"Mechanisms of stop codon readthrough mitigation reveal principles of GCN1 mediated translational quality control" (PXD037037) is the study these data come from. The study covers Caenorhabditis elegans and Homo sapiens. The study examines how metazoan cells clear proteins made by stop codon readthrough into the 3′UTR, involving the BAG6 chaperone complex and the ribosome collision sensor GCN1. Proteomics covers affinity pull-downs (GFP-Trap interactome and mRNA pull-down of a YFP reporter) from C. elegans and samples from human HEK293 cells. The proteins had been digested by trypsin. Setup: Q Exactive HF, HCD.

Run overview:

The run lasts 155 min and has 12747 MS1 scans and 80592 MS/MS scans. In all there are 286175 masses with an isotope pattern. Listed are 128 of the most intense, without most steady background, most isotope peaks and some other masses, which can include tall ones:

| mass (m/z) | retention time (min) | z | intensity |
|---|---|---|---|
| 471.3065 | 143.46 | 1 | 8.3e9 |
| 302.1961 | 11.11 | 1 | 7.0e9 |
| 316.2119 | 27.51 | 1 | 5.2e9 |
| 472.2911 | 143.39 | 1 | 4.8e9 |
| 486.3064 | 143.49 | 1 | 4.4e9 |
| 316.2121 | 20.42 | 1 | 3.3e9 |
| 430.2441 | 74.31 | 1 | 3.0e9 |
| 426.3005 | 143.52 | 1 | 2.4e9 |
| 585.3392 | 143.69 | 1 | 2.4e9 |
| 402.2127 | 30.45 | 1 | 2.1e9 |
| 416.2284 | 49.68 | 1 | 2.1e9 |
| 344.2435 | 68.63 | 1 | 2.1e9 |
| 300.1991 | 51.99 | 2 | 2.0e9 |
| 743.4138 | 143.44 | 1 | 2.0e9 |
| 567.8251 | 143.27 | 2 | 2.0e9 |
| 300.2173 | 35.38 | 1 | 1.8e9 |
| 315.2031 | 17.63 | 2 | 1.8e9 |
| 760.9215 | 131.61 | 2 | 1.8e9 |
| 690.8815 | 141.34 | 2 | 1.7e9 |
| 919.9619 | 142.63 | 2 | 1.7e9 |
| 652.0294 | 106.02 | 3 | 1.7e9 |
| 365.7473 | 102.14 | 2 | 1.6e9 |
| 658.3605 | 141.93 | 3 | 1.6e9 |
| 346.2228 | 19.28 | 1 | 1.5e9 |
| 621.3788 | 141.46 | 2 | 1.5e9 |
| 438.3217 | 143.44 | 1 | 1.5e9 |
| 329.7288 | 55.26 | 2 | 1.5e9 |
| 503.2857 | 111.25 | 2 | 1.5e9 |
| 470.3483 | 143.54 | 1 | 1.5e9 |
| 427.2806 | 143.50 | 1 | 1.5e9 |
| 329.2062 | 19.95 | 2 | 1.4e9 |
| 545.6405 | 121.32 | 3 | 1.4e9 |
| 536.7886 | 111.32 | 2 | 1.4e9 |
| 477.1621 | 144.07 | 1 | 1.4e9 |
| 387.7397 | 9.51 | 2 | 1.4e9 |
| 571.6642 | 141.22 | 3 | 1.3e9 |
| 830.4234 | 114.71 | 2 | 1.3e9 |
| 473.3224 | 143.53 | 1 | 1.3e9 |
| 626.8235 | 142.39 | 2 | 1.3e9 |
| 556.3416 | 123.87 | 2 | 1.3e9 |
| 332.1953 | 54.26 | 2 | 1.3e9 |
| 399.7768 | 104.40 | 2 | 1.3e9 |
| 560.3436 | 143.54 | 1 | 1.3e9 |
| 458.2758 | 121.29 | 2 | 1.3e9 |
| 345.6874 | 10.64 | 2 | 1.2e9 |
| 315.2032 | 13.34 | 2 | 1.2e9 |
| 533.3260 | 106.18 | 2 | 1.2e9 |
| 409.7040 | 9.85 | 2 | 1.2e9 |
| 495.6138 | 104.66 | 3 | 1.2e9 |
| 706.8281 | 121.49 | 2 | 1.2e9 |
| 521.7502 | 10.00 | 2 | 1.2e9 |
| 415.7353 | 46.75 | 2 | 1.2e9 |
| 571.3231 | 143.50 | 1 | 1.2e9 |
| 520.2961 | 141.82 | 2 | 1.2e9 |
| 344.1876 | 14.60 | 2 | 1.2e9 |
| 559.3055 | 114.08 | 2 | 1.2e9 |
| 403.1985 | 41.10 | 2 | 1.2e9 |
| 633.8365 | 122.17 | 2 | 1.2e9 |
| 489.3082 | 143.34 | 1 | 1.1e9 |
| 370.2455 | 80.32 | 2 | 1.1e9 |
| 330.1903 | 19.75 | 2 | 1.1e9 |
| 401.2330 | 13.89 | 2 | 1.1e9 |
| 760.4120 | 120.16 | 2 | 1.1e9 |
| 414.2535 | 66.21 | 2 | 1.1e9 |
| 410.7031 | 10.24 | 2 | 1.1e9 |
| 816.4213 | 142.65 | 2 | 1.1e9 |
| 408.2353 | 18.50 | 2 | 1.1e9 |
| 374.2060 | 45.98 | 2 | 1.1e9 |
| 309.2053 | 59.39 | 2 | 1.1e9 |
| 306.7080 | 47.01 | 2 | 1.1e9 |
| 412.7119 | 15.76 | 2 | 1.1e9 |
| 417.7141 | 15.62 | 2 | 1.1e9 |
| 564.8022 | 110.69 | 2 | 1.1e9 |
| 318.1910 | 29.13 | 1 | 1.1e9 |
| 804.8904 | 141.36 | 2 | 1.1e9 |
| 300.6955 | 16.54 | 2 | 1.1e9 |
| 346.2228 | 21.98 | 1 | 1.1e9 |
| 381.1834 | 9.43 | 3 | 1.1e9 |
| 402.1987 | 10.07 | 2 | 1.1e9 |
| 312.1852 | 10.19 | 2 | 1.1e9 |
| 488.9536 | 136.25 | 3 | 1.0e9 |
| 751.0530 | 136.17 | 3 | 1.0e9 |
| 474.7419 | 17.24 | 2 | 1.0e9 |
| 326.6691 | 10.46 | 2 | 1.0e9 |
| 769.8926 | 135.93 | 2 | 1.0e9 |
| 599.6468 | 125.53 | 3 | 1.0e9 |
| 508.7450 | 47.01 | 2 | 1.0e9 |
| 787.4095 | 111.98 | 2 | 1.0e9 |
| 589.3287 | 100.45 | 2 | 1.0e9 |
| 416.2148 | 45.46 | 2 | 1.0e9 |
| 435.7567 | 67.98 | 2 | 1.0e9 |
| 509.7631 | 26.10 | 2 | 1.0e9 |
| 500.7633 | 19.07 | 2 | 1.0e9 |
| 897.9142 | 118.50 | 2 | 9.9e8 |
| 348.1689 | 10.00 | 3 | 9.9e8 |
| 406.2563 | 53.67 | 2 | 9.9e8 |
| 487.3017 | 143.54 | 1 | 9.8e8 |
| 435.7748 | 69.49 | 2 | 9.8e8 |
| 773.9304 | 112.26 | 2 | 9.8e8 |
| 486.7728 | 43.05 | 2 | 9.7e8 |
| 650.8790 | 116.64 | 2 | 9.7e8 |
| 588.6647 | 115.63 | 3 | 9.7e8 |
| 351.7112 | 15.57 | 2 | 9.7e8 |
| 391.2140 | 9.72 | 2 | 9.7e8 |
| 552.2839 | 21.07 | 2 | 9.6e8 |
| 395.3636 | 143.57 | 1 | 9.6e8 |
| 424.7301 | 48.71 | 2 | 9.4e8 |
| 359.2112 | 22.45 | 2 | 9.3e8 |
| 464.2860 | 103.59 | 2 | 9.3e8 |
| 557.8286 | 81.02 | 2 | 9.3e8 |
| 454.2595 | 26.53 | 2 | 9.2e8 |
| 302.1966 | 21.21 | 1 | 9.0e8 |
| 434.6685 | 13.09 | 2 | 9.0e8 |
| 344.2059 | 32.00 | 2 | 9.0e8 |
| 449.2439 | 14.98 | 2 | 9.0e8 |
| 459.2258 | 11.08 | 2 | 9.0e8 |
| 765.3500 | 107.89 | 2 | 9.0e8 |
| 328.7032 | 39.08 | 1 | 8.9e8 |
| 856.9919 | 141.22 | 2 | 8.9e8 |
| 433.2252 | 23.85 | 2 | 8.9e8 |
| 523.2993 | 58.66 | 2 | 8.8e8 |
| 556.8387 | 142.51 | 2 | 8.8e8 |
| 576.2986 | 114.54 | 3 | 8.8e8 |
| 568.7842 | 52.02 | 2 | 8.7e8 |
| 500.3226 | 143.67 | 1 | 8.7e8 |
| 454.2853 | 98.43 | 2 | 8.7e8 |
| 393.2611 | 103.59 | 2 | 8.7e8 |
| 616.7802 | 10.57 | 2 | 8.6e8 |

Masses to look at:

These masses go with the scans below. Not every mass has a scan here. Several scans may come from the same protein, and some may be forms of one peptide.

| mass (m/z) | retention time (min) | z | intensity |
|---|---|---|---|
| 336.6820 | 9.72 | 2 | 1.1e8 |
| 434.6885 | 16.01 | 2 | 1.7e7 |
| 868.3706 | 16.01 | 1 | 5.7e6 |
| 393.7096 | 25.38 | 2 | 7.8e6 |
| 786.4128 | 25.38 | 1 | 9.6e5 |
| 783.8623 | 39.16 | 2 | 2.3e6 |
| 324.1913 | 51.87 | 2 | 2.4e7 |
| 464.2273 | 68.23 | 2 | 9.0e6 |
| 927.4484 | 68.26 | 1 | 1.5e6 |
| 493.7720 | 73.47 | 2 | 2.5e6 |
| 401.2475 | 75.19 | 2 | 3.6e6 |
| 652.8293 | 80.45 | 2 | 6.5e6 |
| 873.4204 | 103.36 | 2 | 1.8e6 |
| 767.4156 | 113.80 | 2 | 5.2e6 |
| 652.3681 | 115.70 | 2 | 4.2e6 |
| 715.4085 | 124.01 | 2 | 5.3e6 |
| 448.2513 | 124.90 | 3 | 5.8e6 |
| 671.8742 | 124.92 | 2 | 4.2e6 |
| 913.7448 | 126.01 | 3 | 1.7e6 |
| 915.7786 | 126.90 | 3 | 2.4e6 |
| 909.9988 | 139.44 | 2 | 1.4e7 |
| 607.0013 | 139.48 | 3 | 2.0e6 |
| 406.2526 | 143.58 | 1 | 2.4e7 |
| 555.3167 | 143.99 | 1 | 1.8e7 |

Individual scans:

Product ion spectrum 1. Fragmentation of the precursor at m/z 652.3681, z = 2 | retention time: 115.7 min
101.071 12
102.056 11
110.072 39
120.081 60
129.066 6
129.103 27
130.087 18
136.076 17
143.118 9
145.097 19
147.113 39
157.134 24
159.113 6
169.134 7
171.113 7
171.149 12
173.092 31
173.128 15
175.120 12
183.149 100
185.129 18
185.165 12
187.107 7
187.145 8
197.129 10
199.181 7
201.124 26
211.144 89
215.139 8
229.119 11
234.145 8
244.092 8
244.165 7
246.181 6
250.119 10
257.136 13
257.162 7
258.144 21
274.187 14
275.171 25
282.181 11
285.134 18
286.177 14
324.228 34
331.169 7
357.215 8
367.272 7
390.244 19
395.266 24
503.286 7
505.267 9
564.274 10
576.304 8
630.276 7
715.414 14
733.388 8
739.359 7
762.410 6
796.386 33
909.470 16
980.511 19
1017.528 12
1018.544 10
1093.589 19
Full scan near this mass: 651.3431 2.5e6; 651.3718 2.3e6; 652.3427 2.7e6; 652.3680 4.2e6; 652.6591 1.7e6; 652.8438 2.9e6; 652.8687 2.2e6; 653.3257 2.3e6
Hits: {"PLLAIGYADGSVK": "99%"}
Protein: Small-subunit processome Utp12 domain-containing protein (CELE_F13H8.2, Q19433)
Fragment annotation:
y1-H2O+ 129.103
y1-NH3+ 130.087
imm(Y) 136.076
y1+ 147.113
a2+ 183.149
b2+ 211.144
int. ADG 244.092
y2+ 246.181
b3+ 324.228
a4+ 367.272
b4+ 395.266
y5+ 505.267
y6+ 576.304
y7+ 739.359
y8+ 796.386
y9+ 909.470
y10+ 980.511
y11+ 1093.589

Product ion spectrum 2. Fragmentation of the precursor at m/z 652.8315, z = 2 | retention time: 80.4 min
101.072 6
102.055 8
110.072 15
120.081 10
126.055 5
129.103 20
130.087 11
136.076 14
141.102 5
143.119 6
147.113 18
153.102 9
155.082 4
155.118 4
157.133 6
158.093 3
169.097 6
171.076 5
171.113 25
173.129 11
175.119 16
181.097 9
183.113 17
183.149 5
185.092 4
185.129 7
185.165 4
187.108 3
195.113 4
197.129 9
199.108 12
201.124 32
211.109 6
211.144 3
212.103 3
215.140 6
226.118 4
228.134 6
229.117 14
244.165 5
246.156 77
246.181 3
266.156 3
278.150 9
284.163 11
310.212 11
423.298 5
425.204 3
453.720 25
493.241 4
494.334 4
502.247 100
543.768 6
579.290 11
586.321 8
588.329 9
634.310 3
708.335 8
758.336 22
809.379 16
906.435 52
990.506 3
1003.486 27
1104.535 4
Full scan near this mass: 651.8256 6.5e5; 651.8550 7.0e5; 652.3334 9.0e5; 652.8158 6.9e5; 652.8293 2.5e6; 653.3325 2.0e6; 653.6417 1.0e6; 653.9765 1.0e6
Hits: {"LSTPPTEFADAR": "99%"}
Protein: Suppressor of PAr-Two defect (spat-2, A0A8S4Q9K5)
Fragment annotation:
imm(E) 102.055
imm(F) 120.081
y1-NH3+ 158.093
int. TP-CO 171.113
a2+ 173.129
y1+ 175.119
int. TP-H2O 181.097
b2-H2O+ 183.113
int. PP 195.113
int. TP 199.108
b2+ 201.124
y2+ 246.156
b3-H2O+ 284.163
int. PPTE 425.204
y8++ 453.720
y9-H2O++ 493.241
y9++ 502.247
y10-H2O++ 543.768
y5+ 579.290
y6+ 708.335
y7+ 809.379
y8+ 906.435
y9+ 1003.486
y10+ 1104.535

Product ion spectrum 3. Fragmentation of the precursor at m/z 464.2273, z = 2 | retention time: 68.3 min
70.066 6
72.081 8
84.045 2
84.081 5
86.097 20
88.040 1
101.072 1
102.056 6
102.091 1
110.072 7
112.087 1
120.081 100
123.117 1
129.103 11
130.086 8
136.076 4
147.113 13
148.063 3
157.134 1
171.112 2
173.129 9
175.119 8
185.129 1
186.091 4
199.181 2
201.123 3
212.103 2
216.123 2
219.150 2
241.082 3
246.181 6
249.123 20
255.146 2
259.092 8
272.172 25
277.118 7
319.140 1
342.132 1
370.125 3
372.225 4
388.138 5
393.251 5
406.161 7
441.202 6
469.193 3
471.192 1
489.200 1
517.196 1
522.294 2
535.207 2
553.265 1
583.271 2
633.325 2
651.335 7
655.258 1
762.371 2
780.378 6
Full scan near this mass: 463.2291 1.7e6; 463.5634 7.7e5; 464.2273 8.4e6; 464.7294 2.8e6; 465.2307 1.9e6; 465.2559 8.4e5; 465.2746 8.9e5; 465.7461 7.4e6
Hits: {"FEEEFVK": "99%"}
Protein: Cytoplasmic aconitate hydratase (aco-1, Q23500)
Fragment annotation:
imm(V) 72.081
imm(E-H2O) 84.045
imm(K-NH3) 84.081
imm(E) 102.056
imm(F) 120.081
y1-H2O+ 129.103
y1-NH3+ 130.086
y1+ 147.113
int. EE-H2O 241.082
y2+ 246.181
a2+ 249.123
int. EE 259.092
b2+ 277.118
int. EEE-H2O 370.125
int. EEE 388.138
y3+ 393.251
b3+ 406.161
b4-H2O+ 517.196
y4+ 522.294
b4+ 535.207
y5-H2O+ 633.325
y5+ 651.335
y6-H2O+ 762.371
y6+ 780.378

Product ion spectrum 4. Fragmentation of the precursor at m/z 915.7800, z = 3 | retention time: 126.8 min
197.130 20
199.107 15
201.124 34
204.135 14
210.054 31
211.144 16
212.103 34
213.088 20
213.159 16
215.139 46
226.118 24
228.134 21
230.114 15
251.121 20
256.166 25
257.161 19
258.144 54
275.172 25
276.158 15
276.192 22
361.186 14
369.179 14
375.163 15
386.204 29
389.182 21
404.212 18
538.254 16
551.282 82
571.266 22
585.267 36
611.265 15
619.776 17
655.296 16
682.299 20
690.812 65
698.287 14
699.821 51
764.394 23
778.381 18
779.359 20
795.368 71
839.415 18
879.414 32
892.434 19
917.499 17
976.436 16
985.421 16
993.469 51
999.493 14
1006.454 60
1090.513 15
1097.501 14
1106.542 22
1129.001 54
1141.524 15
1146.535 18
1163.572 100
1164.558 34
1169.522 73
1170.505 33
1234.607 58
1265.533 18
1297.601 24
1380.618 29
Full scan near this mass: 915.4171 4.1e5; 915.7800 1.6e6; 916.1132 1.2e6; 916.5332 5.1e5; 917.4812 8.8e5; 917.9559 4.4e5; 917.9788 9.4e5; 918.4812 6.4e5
Hits: {"AAIADTHDPNYQTLAGLNDNVFEQK": "99%"}
Protein: Dauer Up-Regulated (CELE_F27C1.3, P91282)
Fragment annotation:
int. TL-H2O 197.130
int. PN 212.103
int. DP 213.088
int. TL 215.139
int. LN 228.134
int. QT 230.114
b3+ 256.166
y2-H2O+ 257.161
y2-NH3+ 258.144
y2+ 275.172
int. NVF 361.186
y3-H2O+ 386.204
b8-H2O++ 389.182
y3+ 404.212
y4+ 551.282
b11++ 585.267
b13-H2O++ 690.812
b13++ 699.821
y6+ 764.394
b8+ 795.368
y7+ 879.414
y8-NH3+ 976.436
y8+ 993.469
b10+ 1006.454
y9+ 1106.542
a11+ 1141.524
y10-NH3+ 1146.535
y10+ 1163.572
b11+ 1169.522
y11+ 1234.607
b12+ 1297.601
b13-H2O+ 1380.618

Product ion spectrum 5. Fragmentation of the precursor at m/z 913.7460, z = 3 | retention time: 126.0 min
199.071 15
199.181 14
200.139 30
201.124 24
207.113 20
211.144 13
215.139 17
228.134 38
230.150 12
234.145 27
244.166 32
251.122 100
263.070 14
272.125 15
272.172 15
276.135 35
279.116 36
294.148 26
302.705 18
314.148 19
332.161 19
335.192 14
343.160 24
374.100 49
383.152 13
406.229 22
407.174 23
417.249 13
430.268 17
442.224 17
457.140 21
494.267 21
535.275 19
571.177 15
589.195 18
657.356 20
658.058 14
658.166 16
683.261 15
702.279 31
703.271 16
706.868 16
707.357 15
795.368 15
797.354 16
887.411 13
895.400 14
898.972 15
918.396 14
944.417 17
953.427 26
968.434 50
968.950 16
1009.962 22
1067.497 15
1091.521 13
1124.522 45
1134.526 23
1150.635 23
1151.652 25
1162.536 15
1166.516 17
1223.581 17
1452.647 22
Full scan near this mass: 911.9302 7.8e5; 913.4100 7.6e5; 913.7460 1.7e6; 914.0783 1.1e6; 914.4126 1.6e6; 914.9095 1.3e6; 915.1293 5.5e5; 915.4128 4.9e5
Hits: {"EDM[Oxidation]TNLLANMHNDVGVGNFDEATSK with an M+1 precursor": "99%"}
Protein: mRNA transport homolog 4 (mtr-4, Q23223)
Fragment annotation:
y2+ 234.145
int. DVG 272.125
y3+ 335.192
b3-H2O+ 374.100
int. NMH 383.152
y4+ 406.229
y5+ 535.275
b5-H2O+ 589.195
b6-H2O+ 702.279
b6-NH3+ 703.271
y15++ 795.368
y7+ 797.354
y18-H2O++ 944.417
y18++ 953.427
y9+ 968.434
y19++ 1009.962
y10+ 1067.497
y11+ 1124.522
y12+ 1223.581
y14+ 1452.647

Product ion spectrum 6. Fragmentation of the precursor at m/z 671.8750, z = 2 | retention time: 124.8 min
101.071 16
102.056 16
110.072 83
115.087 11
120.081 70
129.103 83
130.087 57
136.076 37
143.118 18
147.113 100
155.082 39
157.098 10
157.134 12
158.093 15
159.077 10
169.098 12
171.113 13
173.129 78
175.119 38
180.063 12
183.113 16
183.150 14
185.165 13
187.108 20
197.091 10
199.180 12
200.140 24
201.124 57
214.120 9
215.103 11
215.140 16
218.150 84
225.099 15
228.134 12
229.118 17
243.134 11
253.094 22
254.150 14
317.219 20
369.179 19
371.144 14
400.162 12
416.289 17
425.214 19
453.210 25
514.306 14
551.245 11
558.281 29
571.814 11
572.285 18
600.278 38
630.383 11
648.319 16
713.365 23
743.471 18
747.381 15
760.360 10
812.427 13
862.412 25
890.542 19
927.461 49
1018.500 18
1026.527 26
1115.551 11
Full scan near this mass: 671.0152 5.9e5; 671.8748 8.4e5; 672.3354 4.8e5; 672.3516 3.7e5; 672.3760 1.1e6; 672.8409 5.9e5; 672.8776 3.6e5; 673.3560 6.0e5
Hits: {"SLDHFIVDVVAK": "99%"}
Protein: Small-subunit processome Utp12 domain-containing protein (CELE_F13H8.2, Q19433)
Fragment annotation:
imm(H) 110.072
imm(F) 120.081
y1-H2O+ 129.103
y1-NH3+ 130.087
int. VA-CO 143.118
y1+ 147.113
int. VA 171.113
a2+ 173.129
b2-H2O+ 183.113
int. VD-CO 187.108
y2-H2O+ 200.140
b2+ 201.124
int. VD 215.103
y2+ 218.150
int. DH-CO 225.099
int. LD 229.118
int. DH 253.094
y3+ 317.219
int. DHF 400.162
y4+ 416.289
a4+ 425.214
b4+ 453.210
y9++ 514.306
y10++ 571.814
a5+ 572.285
b5+ 600.278
y6+ 630.383
b6+ 713.365
y7+ 743.471
b7+ 812.427
y8+ 890.542
b8+ 927.461
b9+ 1026.527

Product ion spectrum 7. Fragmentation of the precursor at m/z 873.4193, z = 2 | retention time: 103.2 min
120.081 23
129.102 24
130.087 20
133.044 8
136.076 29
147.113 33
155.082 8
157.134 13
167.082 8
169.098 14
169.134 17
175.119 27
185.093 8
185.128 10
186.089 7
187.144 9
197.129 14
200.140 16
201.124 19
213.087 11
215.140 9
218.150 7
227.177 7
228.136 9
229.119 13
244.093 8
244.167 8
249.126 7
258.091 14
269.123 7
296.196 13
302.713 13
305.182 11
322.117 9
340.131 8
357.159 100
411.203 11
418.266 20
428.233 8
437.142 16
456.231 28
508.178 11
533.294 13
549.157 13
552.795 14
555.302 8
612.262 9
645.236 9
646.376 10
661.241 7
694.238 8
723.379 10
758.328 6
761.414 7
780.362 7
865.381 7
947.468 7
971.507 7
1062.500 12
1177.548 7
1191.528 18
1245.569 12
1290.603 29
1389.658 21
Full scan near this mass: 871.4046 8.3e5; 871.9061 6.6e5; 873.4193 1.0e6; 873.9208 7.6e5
Hits: {"C[Carbamidomethyl]PVVVEDDADIDISAK": "99%"}
Protein: Aldehyde dehydrogenase (alh-4, A0A486WWU7)
Fragment annotation:
y1-H2O+ 129.102
y1-NH3+ 130.087
a1+ 133.044
y1+ 147.113
int. PV-CO 169.134
int. PV 197.129
y2-H2O+ 200.140
y2-NH3+ 201.124
y2+ 218.150
int. VE 229.119
b2+ 258.091
int. PVV 296.196
y3+ 305.182
b3+ 357.159
y4+ 418.266
a4+ 428.233
b4+ 456.231
y5+ 533.294
b5+ 555.302
y6+ 646.376
y7+ 761.414
y9+ 947.468
y10+ 1062.500
y11+ 1191.528
y12+ 1290.603
y13+ 1389.658

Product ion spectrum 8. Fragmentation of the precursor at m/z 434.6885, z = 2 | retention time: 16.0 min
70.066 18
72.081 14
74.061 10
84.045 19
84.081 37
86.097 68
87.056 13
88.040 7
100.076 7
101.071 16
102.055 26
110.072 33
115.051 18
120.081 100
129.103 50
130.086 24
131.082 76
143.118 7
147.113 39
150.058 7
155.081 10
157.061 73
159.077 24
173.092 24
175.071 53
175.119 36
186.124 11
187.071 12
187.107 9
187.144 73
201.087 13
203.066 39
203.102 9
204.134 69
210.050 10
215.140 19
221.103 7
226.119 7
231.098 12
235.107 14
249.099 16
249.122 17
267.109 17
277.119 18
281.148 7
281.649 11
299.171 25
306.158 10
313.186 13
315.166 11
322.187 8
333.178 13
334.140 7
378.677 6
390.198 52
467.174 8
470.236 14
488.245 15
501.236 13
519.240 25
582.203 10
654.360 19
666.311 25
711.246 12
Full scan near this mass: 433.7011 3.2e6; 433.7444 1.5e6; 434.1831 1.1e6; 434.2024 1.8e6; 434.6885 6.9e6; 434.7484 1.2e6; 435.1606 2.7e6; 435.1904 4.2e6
Hits: {"SDFEGEGK": "99%"}
Protein: Nucleoside hydrolase (Y43F8C.13, Q9XWN7)
Fragment annotation:
imm(E-H2O) 84.045
imm(K-NH3) 84.081
imm(D) 88.040
imm(E) 102.055
imm(F) 120.081
y1-H2O+ 129.103
y1-NH3+ 130.086
y1+ 147.113
a2+ 175.071
y2-H2O+ 186.124
y2-NH3+ 187.107
b2+ 203.066
y2+ 204.134
y3-H2O+ 315.166
y3+ 333.178
int. FEG 334.140
y4+ 390.198
y5+ 519.240
y6+ 666.311

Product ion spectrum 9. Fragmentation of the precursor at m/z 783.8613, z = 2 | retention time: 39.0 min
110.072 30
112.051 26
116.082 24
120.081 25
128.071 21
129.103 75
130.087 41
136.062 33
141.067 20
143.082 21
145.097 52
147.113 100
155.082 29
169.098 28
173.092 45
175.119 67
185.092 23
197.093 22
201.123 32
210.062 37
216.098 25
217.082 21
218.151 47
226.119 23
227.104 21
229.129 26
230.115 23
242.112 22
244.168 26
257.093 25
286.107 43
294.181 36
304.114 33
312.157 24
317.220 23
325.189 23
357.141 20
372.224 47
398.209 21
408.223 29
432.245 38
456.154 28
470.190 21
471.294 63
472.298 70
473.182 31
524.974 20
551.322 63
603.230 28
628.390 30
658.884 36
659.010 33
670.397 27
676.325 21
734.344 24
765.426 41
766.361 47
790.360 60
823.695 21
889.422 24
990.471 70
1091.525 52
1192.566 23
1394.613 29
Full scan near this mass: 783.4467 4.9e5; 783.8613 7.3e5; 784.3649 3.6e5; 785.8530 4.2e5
Hits: {"ATSDTTTVNEDDVAK": "99%"}
Protein: Small-subunit processome Utp12 domain-containing protein (CELE_F13H8.2, Q19433)
Fragment annotation:
y1-H2O+ 129.103
y1-NH3+ 130.087
a2+ 145.097
y1+ 147.113
b2-H2O+ 155.082
b2+ 173.092
y2-NH3+ 201.123
y2+ 218.151
b3-H2O+ 242.112
int. TSD 304.114
y3+ 317.220
b4-H2O+ 357.141
y4+ 432.245
y6+ 676.325
y7+ 790.360
y8+ 889.422
y9+ 990.471
y10+ 1091.525
y11+ 1192.566
y13+ 1394.613

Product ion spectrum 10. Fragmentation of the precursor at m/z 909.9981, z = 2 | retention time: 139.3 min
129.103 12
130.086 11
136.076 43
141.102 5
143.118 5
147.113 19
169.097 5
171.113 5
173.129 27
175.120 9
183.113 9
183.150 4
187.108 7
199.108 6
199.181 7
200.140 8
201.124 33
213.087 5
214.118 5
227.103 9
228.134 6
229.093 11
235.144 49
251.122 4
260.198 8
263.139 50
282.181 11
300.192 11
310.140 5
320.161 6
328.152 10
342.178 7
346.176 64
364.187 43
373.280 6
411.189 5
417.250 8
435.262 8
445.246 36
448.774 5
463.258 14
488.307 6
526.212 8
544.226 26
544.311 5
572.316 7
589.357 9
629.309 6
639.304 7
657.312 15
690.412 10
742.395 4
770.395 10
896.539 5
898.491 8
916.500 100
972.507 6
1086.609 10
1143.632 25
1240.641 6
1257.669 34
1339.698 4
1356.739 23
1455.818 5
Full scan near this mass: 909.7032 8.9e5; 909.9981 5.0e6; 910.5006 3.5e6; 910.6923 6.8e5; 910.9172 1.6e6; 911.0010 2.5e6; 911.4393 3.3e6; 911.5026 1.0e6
Hits: {"YVTVVNGGIPETTDLLK": "99%"}
Protein: Aldehyde dehydrogenase (alh-4, A0A486WWU7)
Fragment annotation:
y1-H2O+ 129.103
y1-NH3+ 130.086
imm(Y) 136.076
int. GI-CO 143.118
y1+ 147.113
int. GI 171.113
int. VT-CO 173.129
int. VT-H2O 183.113
int. PE-CO 199.108
int. VT 201.124
int. VN 214.118
int. PE 227.103
int. GGI 228.134
int. NGG 229.093
a2+ 235.144
y2+ 260.198
b2+ 263.139
int. VTV-H2O 282.181
int. VTV 300.192
int. PET-H2O 310.140
int. PET 328.152
int. NGGI 342.178
b3-H2O+ 346.176
b3+ 364.187
y3+ 373.280
a4+ 435.262
b4-H2O+ 445.246
b4+ 463.258
y4+ 488.307
int. PETTD 544.226
b5-H2O+ 544.311
y11++ 572.316
y5+ 589.357
int. PETTDL 657.312
y6+ 690.412
y8-H2O+ 898.491
y8+ 916.500
y10+ 1086.609
y11+ 1143.632
y12-NH3+ 1240.641
y12+ 1257.669
y13-NH3+ 1339.698
y13+ 1356.739
y14+ 1455.818

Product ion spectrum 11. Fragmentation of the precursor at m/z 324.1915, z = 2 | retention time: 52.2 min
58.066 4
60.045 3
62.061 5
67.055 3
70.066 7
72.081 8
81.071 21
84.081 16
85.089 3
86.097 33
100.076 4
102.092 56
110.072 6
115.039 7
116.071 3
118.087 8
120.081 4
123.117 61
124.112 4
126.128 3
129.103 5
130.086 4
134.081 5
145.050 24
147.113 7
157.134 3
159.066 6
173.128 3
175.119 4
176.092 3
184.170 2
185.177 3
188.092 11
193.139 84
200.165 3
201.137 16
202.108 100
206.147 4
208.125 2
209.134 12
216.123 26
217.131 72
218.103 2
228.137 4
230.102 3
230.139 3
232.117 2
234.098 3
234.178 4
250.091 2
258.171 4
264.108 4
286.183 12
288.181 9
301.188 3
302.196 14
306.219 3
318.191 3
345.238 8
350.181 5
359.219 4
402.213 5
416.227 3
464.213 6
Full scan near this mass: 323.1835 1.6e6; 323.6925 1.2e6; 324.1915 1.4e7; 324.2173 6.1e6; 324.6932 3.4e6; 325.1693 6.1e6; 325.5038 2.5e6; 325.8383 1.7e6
Hits: none found

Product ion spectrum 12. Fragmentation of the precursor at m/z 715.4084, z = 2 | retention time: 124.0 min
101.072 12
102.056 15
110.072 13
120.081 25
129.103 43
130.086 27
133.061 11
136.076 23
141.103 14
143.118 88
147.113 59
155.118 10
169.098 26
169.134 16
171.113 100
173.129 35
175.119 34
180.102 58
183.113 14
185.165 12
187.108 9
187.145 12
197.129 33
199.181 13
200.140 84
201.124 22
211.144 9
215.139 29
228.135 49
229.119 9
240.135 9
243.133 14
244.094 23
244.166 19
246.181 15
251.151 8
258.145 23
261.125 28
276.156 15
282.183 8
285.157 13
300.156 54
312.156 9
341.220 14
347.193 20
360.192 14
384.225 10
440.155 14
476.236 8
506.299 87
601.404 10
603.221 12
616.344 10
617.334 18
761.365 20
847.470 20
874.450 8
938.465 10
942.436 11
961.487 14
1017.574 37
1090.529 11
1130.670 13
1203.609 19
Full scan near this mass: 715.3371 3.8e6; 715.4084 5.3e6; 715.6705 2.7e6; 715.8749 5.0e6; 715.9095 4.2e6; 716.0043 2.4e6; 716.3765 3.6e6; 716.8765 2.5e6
Hits: {"AVELGLNVQPYVK": "99%"}
Protein: Cytoplasmic aconitate hydratase (aco-1, Q23500)
Fragment annotation:
imm(Q) 101.072
imm(E) 102.056
y1-H2O+ 129.103
y1-NH3+ 130.086
imm(Y) 136.076
a2+ 143.118
y1+ 147.113
b2+ 171.113
y2+ 246.181
int. GLN 285.157
b3+ 300.156
int. PYV 360.192
int. GLNV 384.225
y4+ 506.299
y5-NH3+ 617.334
y7+ 847.470
y9+ 1017.574
Probable second peptide in the scan: NILESIGEVEEAK, charge 2, m/z 715.88; its peaks: b2+ 228.135, b3+ 341.220, y3+ 347.193, y4+ 476.236, y7+ 761.365, y8+ 874.450, y9+ 961.487, y10+ 1090.529, y11+ 1203.609

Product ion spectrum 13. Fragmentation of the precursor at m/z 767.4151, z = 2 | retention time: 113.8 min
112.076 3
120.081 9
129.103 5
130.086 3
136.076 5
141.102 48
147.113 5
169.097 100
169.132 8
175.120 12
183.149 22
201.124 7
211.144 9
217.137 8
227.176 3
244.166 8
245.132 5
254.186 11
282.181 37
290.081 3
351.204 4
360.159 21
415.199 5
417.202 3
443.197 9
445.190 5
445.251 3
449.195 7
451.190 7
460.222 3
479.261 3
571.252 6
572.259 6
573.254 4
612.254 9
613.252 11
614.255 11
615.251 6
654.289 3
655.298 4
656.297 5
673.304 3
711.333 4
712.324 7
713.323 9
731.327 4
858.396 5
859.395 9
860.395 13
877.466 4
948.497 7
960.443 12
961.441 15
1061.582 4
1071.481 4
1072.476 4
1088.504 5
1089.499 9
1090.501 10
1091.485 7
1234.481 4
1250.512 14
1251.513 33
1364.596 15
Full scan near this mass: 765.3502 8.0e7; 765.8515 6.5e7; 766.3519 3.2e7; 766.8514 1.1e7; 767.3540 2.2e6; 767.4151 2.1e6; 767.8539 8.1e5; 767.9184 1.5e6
Hits: {"LMDILATSTTTAAPK": "90%"}
Protein: Dynein light intermediate chain (dli-1, G5ED34)
Fragment annotation:
y1-H2O+ 129.103
y1-NH3+ 130.086
y1+ 147.113
a2+ 217.137
y2+ 244.166
b2+ 245.132
b3+ 360.159
y9+ 877.466
y10+ 948.497
y11+ 1061.582

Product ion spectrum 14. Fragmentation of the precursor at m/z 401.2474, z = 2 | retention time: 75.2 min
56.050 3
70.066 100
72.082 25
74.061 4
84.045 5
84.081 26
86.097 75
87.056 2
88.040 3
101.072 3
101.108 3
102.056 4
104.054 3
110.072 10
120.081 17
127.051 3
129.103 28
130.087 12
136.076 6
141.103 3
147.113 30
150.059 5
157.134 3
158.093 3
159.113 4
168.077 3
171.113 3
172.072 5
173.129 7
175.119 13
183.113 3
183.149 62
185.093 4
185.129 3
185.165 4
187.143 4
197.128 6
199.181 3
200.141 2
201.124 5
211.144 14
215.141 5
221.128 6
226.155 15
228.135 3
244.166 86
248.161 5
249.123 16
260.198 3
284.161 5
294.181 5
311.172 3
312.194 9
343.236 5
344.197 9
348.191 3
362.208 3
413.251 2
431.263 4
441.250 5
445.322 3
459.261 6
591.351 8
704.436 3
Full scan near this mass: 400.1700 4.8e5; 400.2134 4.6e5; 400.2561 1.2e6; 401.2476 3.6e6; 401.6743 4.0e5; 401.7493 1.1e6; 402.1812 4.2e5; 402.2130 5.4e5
Hits: {"PITFVPK": "99%"}
Protein: Suppressor of PAr-Two defect (spat-2, A0A8S4Q9K5)
Fragment annotation:
imm(P) 70.066
imm(V) 72.082
imm(T) 74.061
imm(K-NH3) 84.081
imm(L/I) 86.097
imm(K) 101.108
imm(F) 120.081
y1-H2O+ 129.103
y1-NH3+ 130.087
y1+ 147.113
a2+ 183.149
int. IT-CO 187.143
int. VP 197.128
b2+ 211.144
int. IT 215.141
int. TF-CO 221.128
y2-H2O+ 226.155
y2+ 244.166
int. TF 249.123
b3-H2O+ 294.181
b3+ 312.194
y3+ 343.236
int. FVP 344.197
int. TFV 348.191
int. ITF 362.208
a4+ 431.263
b4-H2O+ 441.250
b4+ 459.261
y5+ 591.351
y6+ 704.436

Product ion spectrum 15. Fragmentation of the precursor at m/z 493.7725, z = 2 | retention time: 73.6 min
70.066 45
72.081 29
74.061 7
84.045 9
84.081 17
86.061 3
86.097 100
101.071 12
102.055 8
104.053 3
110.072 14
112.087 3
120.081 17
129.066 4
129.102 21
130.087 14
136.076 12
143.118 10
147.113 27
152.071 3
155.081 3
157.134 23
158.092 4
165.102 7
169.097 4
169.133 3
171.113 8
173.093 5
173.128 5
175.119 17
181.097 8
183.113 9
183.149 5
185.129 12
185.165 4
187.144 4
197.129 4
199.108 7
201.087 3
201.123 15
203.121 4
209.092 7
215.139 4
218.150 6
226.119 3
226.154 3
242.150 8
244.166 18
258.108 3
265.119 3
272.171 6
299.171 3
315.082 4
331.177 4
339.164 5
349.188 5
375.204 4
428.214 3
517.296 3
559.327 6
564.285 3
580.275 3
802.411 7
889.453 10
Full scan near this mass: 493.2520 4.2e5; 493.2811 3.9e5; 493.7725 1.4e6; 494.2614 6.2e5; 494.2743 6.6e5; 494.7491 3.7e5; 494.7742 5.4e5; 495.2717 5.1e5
Hits: {"LAGLQEMPK": "98%"}
Protein: Suppressor of PAr-Two defect (spat-2, A0A8S4Q9K5)
Fragment annotation:
imm(P) 70.066
imm(E-H2O) 84.045
imm(K-NH3) 84.081
imm(L/I) 86.097
imm(Q) 101.071
imm(E) 102.055
imm(M) 104.053
int. AG 129.066
y1-H2O+ 129.102
y1-NH3+ 130.087
int. GL-CO 143.118
y1+ 147.113
a2+ 157.134
int. GL 171.113
b2+ 185.129
y2-H2O+ 226.154
b3+ 242.150
y2+ 244.166
int. QE 258.108
int. GLQ 299.171
y3+ 375.204
int. GLQE 428.214
y7+ 802.411

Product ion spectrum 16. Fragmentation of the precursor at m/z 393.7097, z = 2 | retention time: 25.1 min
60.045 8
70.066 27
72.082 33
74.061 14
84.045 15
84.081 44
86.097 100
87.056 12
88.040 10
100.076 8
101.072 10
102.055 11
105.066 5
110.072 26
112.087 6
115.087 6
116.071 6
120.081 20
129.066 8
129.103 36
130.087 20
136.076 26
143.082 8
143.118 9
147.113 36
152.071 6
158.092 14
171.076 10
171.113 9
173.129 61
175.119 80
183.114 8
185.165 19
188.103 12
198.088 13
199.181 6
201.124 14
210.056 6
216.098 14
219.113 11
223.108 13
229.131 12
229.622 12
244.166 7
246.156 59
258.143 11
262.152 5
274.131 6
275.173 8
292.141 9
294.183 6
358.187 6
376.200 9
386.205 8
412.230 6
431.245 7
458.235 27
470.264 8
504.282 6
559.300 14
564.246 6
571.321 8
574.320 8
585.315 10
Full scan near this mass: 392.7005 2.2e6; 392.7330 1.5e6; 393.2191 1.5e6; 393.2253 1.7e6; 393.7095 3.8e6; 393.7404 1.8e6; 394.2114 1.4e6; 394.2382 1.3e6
Hits: {"NTLPDAR": "95%"}
Protein: Suppressor of PAr-Two defect (spat-2, A0A8S4Q9K5)
Fragment annotation:
imm(P) 70.066
imm(T) 74.061
imm(L/I) 86.097
a1+ 87.056
imm(D) 88.040
imm(R-NH3) 112.087
y1-NH3+ 158.092
y1+ 175.119
a2+ 188.103
b2-H2O+ 198.088
b2+ 216.098
y2-NH3+ 229.131
y4++ 229.622
y2+ 246.156
y4+ 458.235
y5+ 571.321

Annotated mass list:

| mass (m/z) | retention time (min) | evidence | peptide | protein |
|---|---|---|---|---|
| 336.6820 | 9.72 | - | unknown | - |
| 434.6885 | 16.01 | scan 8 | SDFEGEGK | Y43F8C.13 |
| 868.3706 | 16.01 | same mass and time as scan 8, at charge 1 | SDFEGEGK | Y43F8C.13 |
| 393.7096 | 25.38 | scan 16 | NTLPDAR | spat-2 |
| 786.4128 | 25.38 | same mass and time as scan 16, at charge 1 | NTLPDAR | spat-2 |
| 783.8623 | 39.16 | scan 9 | ATSDTTTVNEDDVAK | Small-subunit processome Utp12 domain-containing protein (Q19433) |
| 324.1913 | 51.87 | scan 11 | unknown | - |
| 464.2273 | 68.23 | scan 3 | FEEEFVK | aco-1 |
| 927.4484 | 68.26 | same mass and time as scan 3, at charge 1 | FEEEFVK | aco-1 |
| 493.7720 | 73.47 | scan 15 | LAGLQEMPK | spat-2 |
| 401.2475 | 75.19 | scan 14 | PITFVPK | spat-2 |
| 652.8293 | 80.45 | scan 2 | LSTPPTEFADAR | spat-2 |
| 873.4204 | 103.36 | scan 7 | C[Carbamidomethyl]PVVVEDDADIDISAK | alh-4 |
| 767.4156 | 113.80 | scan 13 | LMDILATSTTTAAPK | dli-1 |
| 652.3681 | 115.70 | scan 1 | PLLAIGYADGSVK | Small-subunit processome Utp12 domain-containing protein (Q19433) |
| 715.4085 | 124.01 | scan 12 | AVELGLNVQPYVK | aco-1 |
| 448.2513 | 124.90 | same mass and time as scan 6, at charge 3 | SLDHFIVDVVAK | Small-subunit processome Utp12 domain-containing protein (Q19433) |
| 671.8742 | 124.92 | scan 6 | SLDHFIVDVVAK | Small-subunit processome Utp12 domain-containing protein (Q19433) |
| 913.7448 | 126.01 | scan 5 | EDM[Oxidation]TNLLANMHNDVGVGNFDEATSK with an M+1 precursor | mtr-4 |
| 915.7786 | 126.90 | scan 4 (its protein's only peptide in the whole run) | AAIADTHDPNYQTLAGLNDNVFEQK | Dauer Up-Regulated (P91282) (rests on one peptide) |
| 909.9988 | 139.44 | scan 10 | YVTVVNGGIPETTDLLK | alh-4 |
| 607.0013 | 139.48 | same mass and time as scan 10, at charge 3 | YVTVVNGGIPETTDLLK | alh-4 |
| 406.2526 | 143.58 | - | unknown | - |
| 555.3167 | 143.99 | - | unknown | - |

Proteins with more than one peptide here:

- Scans 1, 6 and 9: 3 peptides of Small-subunit processome Utp12 domain-containing protein (CELE_F13H8.2, Q19433). These scans cover residues 73-85, 320-334 and 789-800 of its 929 residues.
- Scans 2, 14, 15 and 16: 4 peptides of Suppressor of PAr-Two defect (spat-2, A0A8S4Q9K5). These scans cover residues 592-603, 677-683, 897-905 and 936-942 of its 944 residues.
- Scans 3 and 12: 2 peptides of Cytoplasmic aconitate hydratase (aco-1, Q23500). These scans cover residues 455-467 and 597-603 of its 887 residues.
- Scans 7 and 10: 2 peptides of Aldehyde dehydrogenase (alh-4, A0A486WWU7). These scans cover residues 161-177 and 214-229 of its 495 residues.